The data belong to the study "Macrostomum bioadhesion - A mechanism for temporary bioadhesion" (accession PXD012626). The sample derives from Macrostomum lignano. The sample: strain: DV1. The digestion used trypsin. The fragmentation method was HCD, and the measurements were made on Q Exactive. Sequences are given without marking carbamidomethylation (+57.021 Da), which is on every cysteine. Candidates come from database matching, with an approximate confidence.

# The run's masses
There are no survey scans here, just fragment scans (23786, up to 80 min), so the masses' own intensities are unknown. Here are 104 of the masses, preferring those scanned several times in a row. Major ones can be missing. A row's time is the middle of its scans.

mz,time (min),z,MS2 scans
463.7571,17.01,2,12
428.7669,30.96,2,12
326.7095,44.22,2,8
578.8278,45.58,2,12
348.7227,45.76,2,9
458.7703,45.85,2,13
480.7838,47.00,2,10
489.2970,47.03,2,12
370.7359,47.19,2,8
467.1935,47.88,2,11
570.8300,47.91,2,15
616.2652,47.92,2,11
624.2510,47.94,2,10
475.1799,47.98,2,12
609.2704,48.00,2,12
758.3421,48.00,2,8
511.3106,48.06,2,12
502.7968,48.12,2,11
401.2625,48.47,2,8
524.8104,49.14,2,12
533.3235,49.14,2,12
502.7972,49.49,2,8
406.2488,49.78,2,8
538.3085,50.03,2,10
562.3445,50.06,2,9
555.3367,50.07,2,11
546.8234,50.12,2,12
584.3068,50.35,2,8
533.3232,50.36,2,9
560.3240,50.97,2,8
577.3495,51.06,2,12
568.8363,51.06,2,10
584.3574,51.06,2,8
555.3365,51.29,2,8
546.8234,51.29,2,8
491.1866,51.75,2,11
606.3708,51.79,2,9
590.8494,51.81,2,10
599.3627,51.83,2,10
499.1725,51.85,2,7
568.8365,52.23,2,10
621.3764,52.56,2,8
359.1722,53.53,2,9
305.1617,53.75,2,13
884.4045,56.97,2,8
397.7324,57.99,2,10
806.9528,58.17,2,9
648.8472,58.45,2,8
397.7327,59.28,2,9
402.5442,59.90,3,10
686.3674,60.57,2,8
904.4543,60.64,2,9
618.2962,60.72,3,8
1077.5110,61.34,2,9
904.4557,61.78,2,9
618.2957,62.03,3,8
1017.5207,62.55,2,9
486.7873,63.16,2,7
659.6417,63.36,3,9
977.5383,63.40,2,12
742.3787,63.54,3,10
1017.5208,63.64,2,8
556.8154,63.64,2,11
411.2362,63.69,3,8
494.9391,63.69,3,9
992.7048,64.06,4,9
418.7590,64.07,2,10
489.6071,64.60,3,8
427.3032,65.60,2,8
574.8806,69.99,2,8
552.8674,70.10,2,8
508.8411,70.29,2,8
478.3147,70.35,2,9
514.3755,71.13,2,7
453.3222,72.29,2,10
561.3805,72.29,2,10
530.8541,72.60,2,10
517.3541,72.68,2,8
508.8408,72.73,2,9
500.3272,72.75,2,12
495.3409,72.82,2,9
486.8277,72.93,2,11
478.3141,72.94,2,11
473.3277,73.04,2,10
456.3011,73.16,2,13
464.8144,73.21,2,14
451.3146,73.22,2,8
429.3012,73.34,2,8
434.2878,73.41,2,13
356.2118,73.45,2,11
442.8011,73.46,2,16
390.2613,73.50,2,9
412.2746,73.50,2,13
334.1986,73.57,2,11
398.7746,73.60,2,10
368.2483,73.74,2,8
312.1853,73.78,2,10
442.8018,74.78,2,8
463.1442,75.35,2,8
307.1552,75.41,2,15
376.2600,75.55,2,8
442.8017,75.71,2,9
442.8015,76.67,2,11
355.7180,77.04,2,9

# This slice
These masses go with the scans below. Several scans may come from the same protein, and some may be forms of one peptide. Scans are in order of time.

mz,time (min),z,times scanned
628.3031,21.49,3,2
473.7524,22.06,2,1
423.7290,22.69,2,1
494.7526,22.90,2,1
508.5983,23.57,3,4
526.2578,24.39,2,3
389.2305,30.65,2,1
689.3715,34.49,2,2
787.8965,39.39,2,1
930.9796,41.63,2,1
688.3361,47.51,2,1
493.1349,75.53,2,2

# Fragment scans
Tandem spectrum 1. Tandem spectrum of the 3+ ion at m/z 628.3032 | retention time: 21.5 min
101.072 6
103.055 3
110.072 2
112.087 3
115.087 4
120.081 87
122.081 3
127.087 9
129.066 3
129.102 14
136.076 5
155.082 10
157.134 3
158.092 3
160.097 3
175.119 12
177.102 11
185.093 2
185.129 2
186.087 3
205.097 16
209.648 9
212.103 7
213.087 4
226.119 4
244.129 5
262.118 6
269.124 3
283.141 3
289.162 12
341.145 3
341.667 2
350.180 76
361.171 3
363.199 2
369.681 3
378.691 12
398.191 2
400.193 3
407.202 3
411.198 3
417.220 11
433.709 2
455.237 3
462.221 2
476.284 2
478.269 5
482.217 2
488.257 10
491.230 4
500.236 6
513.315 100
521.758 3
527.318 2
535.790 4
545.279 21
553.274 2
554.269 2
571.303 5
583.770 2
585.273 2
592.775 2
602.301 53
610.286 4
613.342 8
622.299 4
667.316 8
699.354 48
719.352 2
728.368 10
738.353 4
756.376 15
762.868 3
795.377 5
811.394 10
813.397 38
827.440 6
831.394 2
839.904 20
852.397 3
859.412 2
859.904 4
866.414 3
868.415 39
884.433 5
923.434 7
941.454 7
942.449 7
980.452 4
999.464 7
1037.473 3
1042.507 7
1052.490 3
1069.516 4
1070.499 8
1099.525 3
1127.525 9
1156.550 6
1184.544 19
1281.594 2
Matched peaks: y1 at 175.119, y3 at 289.162, y4 at 417.220, y5 at 488.257, y6 at 545.279, y9 at 756.376, y9^2 at 378.691, y10 at 813.397, y10^2 at 407.202, y11 at 884.433, y12 at 941.454, y13 at 1069.516, y16^2 at 719.352, y17^2 at 762.868, y18^2 at 811.394, y19^2 at 839.904, y20^2 at 868.415, b2 at 205.097, b3 at 262.118, b6 at 602.301, b7 at 699.354, b7^2 at 350.180, b9 at 942.449, b10 at 999.464, b10^2 at 500.236, b11 at 1070.499, b12 at 1127.525, b13 at 1184.544, b13^2 at 592.775, b14 at 1281.594, y1-NH3 at 158.092, y4-NH3 at 400.193, y19-NH3^2 at 831.394, y20-H2O^2 at 859.412, y20-NH3^2 at 859.904, b6-NH3 at 585.273, b7-NH3^2 at 341.667, b10-H2O^2 at 491.230, b11-H2O at 1052.490, b13-H2O^2 at 583.770, a2 at 177.102, a11 at 1042.507, a12 at 1099.525, a13 at 1156.550, prec-H2O^3 at 622.299, internal GP-CO at 127.087, internal GA at 129.066, internal GP at 155.082, internal PS at 185.093, internal QG at 186.087, internal GGP at 212.103, internal PD at 213.087, internal GGPG at 269.124, internal AGGP at 283.141, internal PDQ at 341.145, internal PGGAQ at 411.198, internal PSRPD at 553.274, Q immonium at 101.072, R-NH3 immonium at 112.087, F immonium at 120.081
Match: FGGPSRPDQGAGGPGGAQGGR (99%)

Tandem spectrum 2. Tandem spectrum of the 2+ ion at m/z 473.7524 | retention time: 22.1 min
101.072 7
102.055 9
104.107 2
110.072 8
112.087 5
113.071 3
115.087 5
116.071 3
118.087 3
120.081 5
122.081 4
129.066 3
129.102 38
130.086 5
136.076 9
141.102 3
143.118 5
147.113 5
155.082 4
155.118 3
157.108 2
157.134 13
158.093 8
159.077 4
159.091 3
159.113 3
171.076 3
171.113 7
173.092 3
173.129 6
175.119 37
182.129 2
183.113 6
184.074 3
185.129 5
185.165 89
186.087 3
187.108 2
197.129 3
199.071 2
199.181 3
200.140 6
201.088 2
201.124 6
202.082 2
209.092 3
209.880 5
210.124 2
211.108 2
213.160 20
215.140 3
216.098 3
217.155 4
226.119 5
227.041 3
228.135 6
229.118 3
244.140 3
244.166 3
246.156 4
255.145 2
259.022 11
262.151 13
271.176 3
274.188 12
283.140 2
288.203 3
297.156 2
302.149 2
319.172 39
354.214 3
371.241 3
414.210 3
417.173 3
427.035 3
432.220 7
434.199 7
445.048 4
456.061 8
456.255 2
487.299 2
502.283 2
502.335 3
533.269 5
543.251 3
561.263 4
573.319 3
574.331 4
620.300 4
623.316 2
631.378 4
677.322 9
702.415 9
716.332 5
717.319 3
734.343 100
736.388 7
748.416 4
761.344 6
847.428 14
Matched peaks: y1 at 175.119, y2 at 262.151, y3 at 319.172, y4 at 434.199, y5 at 533.269, y6 at 620.300, y7 at 677.322, y8 at 734.343, y9 at 847.428, b2 at 213.160, y1-H2O at 157.108, y1-NH3 at 158.093, y2-H2O at 244.140, y3-NH3 at 302.149, y4-NH3 at 417.173, y8-H2O at 716.332, y8-NH3 at 717.319, a2 at 185.165, internal LG-CO at 143.118, internal SV-CO at 159.113, internal LG at 171.113, internal GGS-H2O at 184.074, internal SV at 187.108, internal GGS at 202.082, internal LGG at 228.135, R-NH3 immonium at 112.087
Match: VLGGSVDGSR (99%)

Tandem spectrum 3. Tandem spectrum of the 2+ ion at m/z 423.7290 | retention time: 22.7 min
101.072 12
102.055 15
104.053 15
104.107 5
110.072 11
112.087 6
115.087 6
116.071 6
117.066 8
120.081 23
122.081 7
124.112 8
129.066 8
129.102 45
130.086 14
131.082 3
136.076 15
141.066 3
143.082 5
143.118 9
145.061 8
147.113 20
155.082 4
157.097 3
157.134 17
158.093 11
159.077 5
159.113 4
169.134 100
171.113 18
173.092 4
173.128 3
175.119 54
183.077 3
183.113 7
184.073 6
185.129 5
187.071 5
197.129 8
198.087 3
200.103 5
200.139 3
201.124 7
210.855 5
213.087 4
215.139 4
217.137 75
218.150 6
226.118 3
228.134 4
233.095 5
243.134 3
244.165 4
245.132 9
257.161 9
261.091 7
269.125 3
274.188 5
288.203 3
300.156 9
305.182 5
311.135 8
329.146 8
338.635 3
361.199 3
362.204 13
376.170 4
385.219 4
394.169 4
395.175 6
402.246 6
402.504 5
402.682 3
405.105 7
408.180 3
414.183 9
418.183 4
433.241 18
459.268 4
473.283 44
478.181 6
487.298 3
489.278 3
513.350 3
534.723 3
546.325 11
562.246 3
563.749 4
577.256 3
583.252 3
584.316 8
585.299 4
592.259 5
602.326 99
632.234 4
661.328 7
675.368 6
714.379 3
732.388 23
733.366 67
Matched peaks: y1 at 175.119, y2 at 274.188, y3 at 402.246, y4 at 473.283, y5 at 602.326, y6 at 733.366, b2 at 245.132, y1-NH3 at 158.093, y2-NH3 at 257.161, y3-NH3 at 385.219, y5-H2O at 584.316, y5-NH3 at 585.299, a2 at 217.137, internal EAQ-H2O at 311.135, internal EAQ at 329.146, Q immonium at 101.072, E immonium at 102.055, M immonium at 104.053, R-NH3 immonium at 112.087
Match: IMEAQVR (98%)

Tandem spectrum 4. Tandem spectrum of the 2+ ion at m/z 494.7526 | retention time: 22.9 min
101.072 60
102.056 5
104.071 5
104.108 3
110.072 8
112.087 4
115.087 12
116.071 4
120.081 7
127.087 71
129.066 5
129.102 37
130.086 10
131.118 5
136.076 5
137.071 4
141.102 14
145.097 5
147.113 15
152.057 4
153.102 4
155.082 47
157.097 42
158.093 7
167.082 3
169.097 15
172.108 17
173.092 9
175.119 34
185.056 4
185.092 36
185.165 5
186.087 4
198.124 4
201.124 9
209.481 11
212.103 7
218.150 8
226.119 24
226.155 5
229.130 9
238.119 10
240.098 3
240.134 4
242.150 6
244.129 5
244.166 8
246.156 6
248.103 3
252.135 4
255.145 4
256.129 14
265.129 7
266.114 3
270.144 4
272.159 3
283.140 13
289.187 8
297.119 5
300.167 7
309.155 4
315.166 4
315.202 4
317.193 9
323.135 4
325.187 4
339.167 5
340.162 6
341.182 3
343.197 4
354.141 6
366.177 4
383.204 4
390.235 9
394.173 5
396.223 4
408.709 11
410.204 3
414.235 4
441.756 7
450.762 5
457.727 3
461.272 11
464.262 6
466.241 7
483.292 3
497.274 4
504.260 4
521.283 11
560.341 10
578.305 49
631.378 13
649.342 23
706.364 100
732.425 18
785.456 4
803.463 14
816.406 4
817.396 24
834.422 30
Matched peaks: y1 at 175.119, y2 at 246.156, y3 at 317.193, y4 at 464.262, y5 at 521.283, y6 at 578.305, y7 at 649.342, y8 at 706.364, y9 at 834.422, y10^2 at 466.241, b2 at 155.082, b3 at 283.140, b4 at 340.162, y1-NH3 at 158.093, y2-NH3 at 229.130, y3-NH3 at 300.167, y5-NH3 at 504.260, y9-NH3 at 817.396, y10-NH3^2 at 457.727, b2-H2O at 137.071, b3-H2O at 265.129, b3-NH3 at 266.114, b4-NH3 at 323.135, b5-NH3 at 394.173, a2 at 127.087, a3 at 255.145, internal GA at 129.066, internal QG at 186.087, internal PQ-CO at 198.124, internal PQ at 226.119, Q immonium at 101.072, R-NH3 immonium at 112.087, F immonium at 120.081
Match: GPQGAGGFAAR (99%)

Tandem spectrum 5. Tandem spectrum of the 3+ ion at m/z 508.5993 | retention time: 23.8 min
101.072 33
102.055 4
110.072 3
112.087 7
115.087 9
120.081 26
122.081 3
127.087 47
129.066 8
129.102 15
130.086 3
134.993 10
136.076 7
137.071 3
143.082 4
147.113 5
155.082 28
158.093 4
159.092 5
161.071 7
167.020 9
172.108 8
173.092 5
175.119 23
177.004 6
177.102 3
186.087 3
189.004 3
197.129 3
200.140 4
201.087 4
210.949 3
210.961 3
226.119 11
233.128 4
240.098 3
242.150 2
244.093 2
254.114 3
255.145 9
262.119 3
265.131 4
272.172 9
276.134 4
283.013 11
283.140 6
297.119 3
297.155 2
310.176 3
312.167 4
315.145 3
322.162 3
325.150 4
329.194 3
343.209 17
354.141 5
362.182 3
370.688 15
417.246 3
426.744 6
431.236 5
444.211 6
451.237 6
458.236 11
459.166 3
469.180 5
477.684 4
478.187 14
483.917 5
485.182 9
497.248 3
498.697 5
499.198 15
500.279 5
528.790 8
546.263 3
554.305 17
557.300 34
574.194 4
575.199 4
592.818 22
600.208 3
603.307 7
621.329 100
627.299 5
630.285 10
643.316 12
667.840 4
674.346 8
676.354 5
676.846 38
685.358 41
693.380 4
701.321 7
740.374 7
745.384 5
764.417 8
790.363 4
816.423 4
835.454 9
Relative to scan 4, the neutral mass is about 535.29 Da heavier. Recurring here: scan 4's b2, b3 and y1.
Matched peaks: y1 at 175.119, y2 at 272.172, y3 at 329.194, y5 at 554.305, y8^2 at 426.744, y9^2 at 500.279, y10^2 at 528.790, y11^2 at 557.300, y12^2 at 592.818, y13^2 at 621.329, y14^2 at 685.358, b2 at 155.082, b3 at 283.140, y1-NH3 at 158.093, y3-NH3 at 312.167, y6-NH3 at 693.380, y7-NH3 at 764.417, y8-NH3 at 835.454, y14-NH3^2 at 676.846, b2-H2O at 137.071, b3-H2O at 265.131, a2 at 127.087, a3 at 255.145, internal AA-CO at 115.087, internal GA at 129.066, internal AA at 143.082, internal QG at 186.087, internal PQ at 226.119, internal GGF at 262.119, internal GFA at 276.134, Q immonium at 101.072, R-NH3 immonium at 112.087, F immonium at 120.081
Match: GPQGAGGFAARPQGPR (99%)

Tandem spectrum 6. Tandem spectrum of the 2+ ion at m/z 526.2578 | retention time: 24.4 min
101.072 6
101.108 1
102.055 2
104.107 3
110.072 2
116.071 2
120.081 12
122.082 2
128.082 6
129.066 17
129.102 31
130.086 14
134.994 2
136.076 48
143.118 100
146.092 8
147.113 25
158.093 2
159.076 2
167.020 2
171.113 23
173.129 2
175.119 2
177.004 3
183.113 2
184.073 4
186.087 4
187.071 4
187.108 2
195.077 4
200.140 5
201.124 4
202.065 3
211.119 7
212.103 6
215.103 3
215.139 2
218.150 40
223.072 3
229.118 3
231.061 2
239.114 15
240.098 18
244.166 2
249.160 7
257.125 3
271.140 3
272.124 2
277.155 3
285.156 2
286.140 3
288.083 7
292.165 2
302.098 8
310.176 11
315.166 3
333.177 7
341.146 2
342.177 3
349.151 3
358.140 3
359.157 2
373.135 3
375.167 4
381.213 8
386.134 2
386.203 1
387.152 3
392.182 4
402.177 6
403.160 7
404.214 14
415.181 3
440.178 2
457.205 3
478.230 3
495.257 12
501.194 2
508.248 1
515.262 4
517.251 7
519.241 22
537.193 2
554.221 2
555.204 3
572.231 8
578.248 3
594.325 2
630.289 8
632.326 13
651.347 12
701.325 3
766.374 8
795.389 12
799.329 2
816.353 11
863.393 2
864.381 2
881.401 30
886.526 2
Matched peaks: y1 at 147.113, y2 at 310.176, y3 at 381.213, y4 at 495.257, y5 at 594.325, y6 at 651.347, y7 at 766.374, y8 at 881.401, b2 at 171.113, b3 at 286.140, y1-H2O at 129.102, y1-NH3 at 130.086, y2-H2O at 292.165, y4-NH3 at 478.230, y8-H2O at 863.393, y8-NH3 at 864.381, b5-H2O at 440.178, a2 at 143.118, prec-H2O^2 at 517.251, internal NA-CO at 158.093, internal NA at 186.087, internal VD-CO at 187.108, internal VD at 215.103, internal DD at 231.061, internal GVN at 271.140, internal DGV at 272.124, internal VNA at 285.156, internal DDG at 288.083, internal GVNA at 342.177, internal NAY at 349.151, internal VDDG at 387.152, K immonium at 101.108, Y immonium at 136.076
Match: AVDDGVNAYK (99%)
Probably co-isolated: QQYLDADAK/2 at m/z 526.26, with y2 at 218.150, b2 at 257.125, y3 at 333.177, y4 at 404.214, y5 at 519.241, y6 at 632.326, y7 at 795.389

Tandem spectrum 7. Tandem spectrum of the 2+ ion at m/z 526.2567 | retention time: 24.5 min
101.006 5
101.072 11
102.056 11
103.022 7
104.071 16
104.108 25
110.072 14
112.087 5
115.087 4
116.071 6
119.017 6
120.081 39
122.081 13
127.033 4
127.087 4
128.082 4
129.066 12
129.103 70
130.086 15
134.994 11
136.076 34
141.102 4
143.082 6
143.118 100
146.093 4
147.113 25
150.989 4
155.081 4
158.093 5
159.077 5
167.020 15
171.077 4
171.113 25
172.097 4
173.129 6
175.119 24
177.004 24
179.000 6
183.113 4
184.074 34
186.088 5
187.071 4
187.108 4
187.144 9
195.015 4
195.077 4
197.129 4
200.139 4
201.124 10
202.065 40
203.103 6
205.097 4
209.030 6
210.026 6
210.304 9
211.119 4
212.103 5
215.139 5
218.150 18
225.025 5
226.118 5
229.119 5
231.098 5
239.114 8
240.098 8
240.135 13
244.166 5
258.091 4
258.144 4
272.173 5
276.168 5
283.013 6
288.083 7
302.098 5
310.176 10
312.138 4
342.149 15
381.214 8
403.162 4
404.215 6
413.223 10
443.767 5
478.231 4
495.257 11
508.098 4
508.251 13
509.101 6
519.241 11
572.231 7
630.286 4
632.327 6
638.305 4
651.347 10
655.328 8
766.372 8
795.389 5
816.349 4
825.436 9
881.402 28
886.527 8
The same precursor as scan 6 and at about the same time. The peaks in common include that scan's b2, y1, y2, y3, y4, y6, y7 and y8.
Matched peaks: y1 at 147.113, y2 at 310.176, y3 at 381.214, y4 at 495.257, y6 at 651.347, y7 at 766.372, y8 at 881.402, b2 at 171.113, y1-H2O at 129.103, y1-NH3 at 130.086, y4-NH3 at 478.231, a2 at 143.118, a3 at 258.144, internal DDG at 288.083, Y immonium at 136.076
Match: AVDDGVNAYK (95%)

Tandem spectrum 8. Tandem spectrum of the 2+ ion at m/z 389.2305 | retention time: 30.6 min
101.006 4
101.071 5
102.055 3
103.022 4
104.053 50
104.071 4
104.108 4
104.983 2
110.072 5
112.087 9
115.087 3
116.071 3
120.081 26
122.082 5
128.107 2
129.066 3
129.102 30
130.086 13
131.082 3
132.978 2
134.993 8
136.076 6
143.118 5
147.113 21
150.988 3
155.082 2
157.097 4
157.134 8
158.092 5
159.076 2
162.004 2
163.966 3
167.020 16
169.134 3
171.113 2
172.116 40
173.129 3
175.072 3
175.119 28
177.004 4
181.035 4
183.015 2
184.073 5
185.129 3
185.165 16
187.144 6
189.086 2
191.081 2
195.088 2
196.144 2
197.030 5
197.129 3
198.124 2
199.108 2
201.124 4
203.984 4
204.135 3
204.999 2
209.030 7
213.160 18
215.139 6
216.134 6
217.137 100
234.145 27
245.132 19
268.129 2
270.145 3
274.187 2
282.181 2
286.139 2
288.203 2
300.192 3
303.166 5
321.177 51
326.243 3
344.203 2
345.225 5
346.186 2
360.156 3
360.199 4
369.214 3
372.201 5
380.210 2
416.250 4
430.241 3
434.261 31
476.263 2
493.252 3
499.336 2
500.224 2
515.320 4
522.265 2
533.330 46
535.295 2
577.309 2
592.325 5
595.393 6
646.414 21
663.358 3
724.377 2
Matched peaks: y1 at 147.113, y2 at 234.145, y3 at 321.177, y4 at 434.261, y5 at 533.330, y6 at 646.414, b2 at 245.132, b3 at 344.203, y1-H2O at 129.102, y1-NH3 at 130.086, y2-H2O at 216.134, y3-H2O at 303.166, y4-H2O at 416.250, y5-H2O at 515.320, a2 at 217.137, internal LS-CO at 173.129, internal SS at 175.072, internal LV-CO at 185.165, internal LS at 201.124, internal LV at 213.160, internal VLS-H2O at 282.181, internal VLS at 300.192, internal LVL at 326.243, M immonium at 104.053
Match: MLVLSSK (99%)

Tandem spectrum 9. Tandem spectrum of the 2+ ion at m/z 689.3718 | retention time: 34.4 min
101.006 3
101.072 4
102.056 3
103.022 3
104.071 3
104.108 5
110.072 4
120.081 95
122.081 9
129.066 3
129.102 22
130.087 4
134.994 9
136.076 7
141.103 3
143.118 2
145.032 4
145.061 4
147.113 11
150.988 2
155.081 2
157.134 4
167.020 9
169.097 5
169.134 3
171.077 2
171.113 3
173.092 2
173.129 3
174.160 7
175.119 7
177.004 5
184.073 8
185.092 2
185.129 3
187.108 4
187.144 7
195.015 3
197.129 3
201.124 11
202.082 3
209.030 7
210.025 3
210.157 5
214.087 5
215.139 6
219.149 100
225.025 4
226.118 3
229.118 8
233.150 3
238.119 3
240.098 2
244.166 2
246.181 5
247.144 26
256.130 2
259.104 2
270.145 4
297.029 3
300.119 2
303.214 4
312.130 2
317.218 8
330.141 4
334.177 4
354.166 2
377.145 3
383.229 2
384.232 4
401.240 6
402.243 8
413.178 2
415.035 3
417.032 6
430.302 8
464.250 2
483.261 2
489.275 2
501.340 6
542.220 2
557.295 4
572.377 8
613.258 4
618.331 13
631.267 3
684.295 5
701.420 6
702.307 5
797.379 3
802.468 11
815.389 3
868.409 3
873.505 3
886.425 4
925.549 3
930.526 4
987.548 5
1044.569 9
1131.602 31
Matched peaks: y1 at 147.113, y2 at 246.181, y3 at 317.218, y4 at 430.302, y5 at 501.340, y6 at 572.377, y7 at 701.420, y8 at 802.468, y9 at 873.505, y10 at 930.526, y11 at 987.548, y12 at 1044.569, y13 at 1131.602, b2 at 247.144, b3 at 334.177, y1-H2O at 129.102, y1-NH3 at 130.087, y13-H2O^2 at 557.295, a2 at 219.149, internal GA-CO at 101.072, internal GA at 129.066, internal AV-CO at 143.118, internal SG at 145.061, internal AT-H2O at 155.081, internal AL-CO at 157.134, internal VS-H2O at 169.097, internal AV at 171.113, internal AT at 173.092, internal SGG-H2O at 184.073, internal AL at 185.129, internal VS at 187.108, internal SGG at 202.082, internal SGGG at 259.104, E immonium at 102.056, F immonium at 120.081
Match: FVSGGGATEAALAVK (99%)

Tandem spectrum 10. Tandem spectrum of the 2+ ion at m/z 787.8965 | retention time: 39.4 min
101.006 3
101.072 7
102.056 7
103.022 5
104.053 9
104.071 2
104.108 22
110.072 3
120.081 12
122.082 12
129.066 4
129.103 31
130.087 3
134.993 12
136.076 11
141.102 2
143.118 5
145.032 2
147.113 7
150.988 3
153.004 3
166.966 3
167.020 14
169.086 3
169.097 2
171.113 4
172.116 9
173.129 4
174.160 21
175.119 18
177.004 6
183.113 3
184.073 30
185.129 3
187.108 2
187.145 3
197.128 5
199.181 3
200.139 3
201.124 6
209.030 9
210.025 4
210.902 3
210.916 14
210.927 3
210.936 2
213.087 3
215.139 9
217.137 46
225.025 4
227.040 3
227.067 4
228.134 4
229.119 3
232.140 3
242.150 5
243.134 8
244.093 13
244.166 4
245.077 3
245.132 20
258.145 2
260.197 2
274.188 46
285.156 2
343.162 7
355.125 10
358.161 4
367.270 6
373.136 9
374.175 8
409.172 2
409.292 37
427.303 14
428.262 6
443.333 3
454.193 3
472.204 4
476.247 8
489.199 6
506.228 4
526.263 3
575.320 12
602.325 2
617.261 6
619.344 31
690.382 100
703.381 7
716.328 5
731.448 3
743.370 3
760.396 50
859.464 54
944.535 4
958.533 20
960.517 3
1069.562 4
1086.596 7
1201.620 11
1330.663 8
Matched peaks: y1 at 175.119, y2 at 274.188, y4 at 476.247, y5 at 575.320, y6 at 703.381, y7 at 760.396, y8 at 859.464, y9 at 958.533, y10 at 1086.596, y11 at 1201.620, y12 at 1330.663, b2 at 245.132, b3 at 374.175, b4 at 489.199, b5 at 617.261, b6 at 716.328, y7-NH3 at 743.370, y10-NH3 at 1069.562, a2 at 217.137, internal VGQ at 285.156, internal DQV at 343.162, internal EDQ-H2O at 355.125, internal LED at 358.161, internal EDQ at 373.136, internal EDQV at 472.204, Q immonium at 101.072, E immonium at 102.056, M immonium at 104.053
Match: MLEDQVVGQVSDVR (99%)

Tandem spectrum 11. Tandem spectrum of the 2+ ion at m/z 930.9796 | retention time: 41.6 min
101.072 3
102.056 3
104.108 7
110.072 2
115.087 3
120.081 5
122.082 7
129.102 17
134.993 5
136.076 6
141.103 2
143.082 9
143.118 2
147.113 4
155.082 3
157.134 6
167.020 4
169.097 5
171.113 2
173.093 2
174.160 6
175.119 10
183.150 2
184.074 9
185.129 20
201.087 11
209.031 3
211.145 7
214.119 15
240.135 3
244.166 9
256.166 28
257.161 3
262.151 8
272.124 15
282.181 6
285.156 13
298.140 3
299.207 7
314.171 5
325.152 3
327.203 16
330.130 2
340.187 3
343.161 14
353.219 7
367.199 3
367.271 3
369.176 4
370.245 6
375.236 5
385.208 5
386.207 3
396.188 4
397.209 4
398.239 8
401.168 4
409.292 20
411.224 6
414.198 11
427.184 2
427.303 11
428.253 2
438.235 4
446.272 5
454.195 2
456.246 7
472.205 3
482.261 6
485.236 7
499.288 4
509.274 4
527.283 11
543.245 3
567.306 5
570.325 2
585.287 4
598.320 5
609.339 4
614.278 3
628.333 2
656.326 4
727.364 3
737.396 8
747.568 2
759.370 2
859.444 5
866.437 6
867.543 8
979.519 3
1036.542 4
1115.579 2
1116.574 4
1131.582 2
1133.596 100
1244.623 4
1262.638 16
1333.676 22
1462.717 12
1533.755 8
Matched peaks: y1 at 175.119, y2 at 262.151, y3 at 375.236, y4 at 446.272, y5 at 609.339, y6 at 737.396, y7 at 866.437, y8 at 979.519, y9 at 1036.542, y10 at 1133.596, y10^2 at 567.306, y11 at 1262.638, y12 at 1333.676, y13 at 1462.717, y14 at 1533.755, b2 at 185.129, b3 at 256.166, b4 at 327.203, b5 at 398.239, b6 at 527.283, b7 at 598.320, b8 at 727.364, y10-H2O at 1115.579, y10-NH3 at 1116.574, y11-H2O at 1244.623, b6-H2O at 509.274, a2 at 157.134, a4 at 299.207, a5 at 370.245, a6 at 499.288, a7 at 570.325, internal AA-CO at 115.087, internal AA at 143.082, internal GL-CO at 143.118, internal PG at 155.082, internal GL at 171.113, internal AE-CO at 173.093, internal AE at 201.087, internal AAA at 214.119, internal AAE at 272.124, internal AAAA at 285.156, internal AEP at 298.140, internal EAE at 330.130, internal AAAE at 343.161, internal EPGL at 397.209, internal AEAE at 401.168, internal EAEP at 427.184, Q immonium at 101.072, E immonium at 102.056, Y immonium at 136.076
Match: LAAAAEAEPGLEQYAISR isolated at M+1 (99%)

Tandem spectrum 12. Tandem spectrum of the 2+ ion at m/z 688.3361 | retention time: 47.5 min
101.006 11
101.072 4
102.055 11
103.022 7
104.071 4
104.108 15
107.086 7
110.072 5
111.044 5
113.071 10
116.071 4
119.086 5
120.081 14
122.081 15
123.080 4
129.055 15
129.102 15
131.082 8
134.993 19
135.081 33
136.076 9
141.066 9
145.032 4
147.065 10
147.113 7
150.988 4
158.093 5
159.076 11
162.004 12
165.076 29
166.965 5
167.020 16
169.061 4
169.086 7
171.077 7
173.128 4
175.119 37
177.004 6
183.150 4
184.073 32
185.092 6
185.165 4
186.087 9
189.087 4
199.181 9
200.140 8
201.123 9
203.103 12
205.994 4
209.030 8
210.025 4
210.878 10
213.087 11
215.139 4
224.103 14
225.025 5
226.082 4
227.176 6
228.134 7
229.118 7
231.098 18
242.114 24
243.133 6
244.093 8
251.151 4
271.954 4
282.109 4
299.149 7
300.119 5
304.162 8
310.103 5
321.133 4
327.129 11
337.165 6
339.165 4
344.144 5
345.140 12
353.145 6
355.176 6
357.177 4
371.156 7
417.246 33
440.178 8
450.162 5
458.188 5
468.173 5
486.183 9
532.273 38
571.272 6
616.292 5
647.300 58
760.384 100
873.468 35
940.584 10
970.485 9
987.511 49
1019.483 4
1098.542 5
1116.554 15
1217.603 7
Matched peaks: y1 at 175.119, y2 at 304.162, y3 at 417.246, y4 at 532.273, y5 at 647.300, y6 at 760.384, y7 at 873.468, y8 at 987.511, y9 at 1116.554, y10 at 1217.603, b2 at 159.076, b6 at 616.292, y1-NH3 at 158.093, y8-NH3 at 970.485, y9-H2O at 1098.542, b2-H2O at 141.066, b3-H2O at 242.114, b4-H2O at 371.156, b5-NH3 at 486.183, a2 at 131.082, internal ST-H2O at 171.077, internal ST at 189.087, internal LL-CO at 199.181, internal NL-CO at 200.140, internal LD-CO at 201.123, internal TE-CO at 203.103, internal TE-H2O at 213.087, internal LE-CO at 215.139, internal EN-H2O at 226.082, internal LL at 227.176, internal NL at 228.134, internal LD at 229.118, internal TE at 231.098, internal LE at 243.133, internal EN at 244.093, internal TEN-H2O at 327.129, internal ENL-H2O at 339.165, internal LDD at 344.144, internal TEN at 345.140, internal ENL at 357.177, E immonium at 102.055
Match: ASTENLLDDLER (90%)

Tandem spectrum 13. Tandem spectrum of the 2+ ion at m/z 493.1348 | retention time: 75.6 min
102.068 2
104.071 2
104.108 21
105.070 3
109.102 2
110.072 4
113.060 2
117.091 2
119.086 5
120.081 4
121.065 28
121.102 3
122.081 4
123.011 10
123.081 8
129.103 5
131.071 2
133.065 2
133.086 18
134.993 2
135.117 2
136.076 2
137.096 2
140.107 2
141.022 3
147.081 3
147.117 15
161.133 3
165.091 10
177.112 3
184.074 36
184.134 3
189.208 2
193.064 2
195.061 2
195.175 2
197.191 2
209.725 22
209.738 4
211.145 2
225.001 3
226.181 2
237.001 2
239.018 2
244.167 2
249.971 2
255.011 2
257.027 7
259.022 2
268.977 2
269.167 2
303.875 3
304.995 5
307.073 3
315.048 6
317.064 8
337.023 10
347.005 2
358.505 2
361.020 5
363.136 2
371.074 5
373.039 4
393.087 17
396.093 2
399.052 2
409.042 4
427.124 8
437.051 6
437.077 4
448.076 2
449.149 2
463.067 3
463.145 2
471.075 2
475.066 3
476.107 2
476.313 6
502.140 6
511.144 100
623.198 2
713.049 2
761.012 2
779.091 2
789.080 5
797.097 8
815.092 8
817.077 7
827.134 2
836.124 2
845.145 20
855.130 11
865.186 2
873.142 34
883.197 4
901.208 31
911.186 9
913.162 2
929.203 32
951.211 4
Matched peaks: no assignments
Match: unknown

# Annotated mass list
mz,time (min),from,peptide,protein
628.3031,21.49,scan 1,FGGPSRPDQGAGGPGGAQGGR,40S ribosomal protein S26 (A0A267GPE8)
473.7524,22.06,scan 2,VLGGSVDGSR,Uncharacterized protein (A0A267DYR8)
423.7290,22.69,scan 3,IMEAQVR,Uncharacterized protein (A0A267DYR8)
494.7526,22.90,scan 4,GPQGAGGFAAR,40S ribosomal protein S26 (A0A267GPE8)
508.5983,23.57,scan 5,GPQGAGGFAARPQGPR,40S ribosomal protein S26 (A0A267GPE8)
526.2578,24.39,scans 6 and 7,AVDDGVNAYK,Uncharacterized protein (A0A267DYR8)
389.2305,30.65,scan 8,MLVLSSK,Uncharacterized protein (A0A267DYR8)
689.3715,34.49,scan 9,FVSGGGATEAALAVK,Uncharacterized protein (A0A267DYR8)
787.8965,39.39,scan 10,MLEDQVVGQVSDVR,Uncharacterized protein (A0A267DYR8)
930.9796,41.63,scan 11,LAAAAEAEPGLEQYAISR isolated at M+1,Uncharacterized protein (A0A267DYR8)
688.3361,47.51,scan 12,ASTENLLDDLER,Uncharacterized protein (A0A267DYR8)
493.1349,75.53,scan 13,not assigned,-

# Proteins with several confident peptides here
- Scans 1, 4 and 5: 3 peptides of 40S ribosomal protein S26 (BOX15_Mlig001699g1, A0A267GPE8). These scans cover residues 108-144 of its 144 residues.
- Scans 2, 3, 6, 7, 8, 9, 10, 11 and 12: 8 peptides of Uncharacterized protein (BOX15_Mlig007856g2, A0A267DYR8). These scans cover residues 85-91, 142-155, 207-216, 279-285, 381-402 and 410-442 of its 548 residues.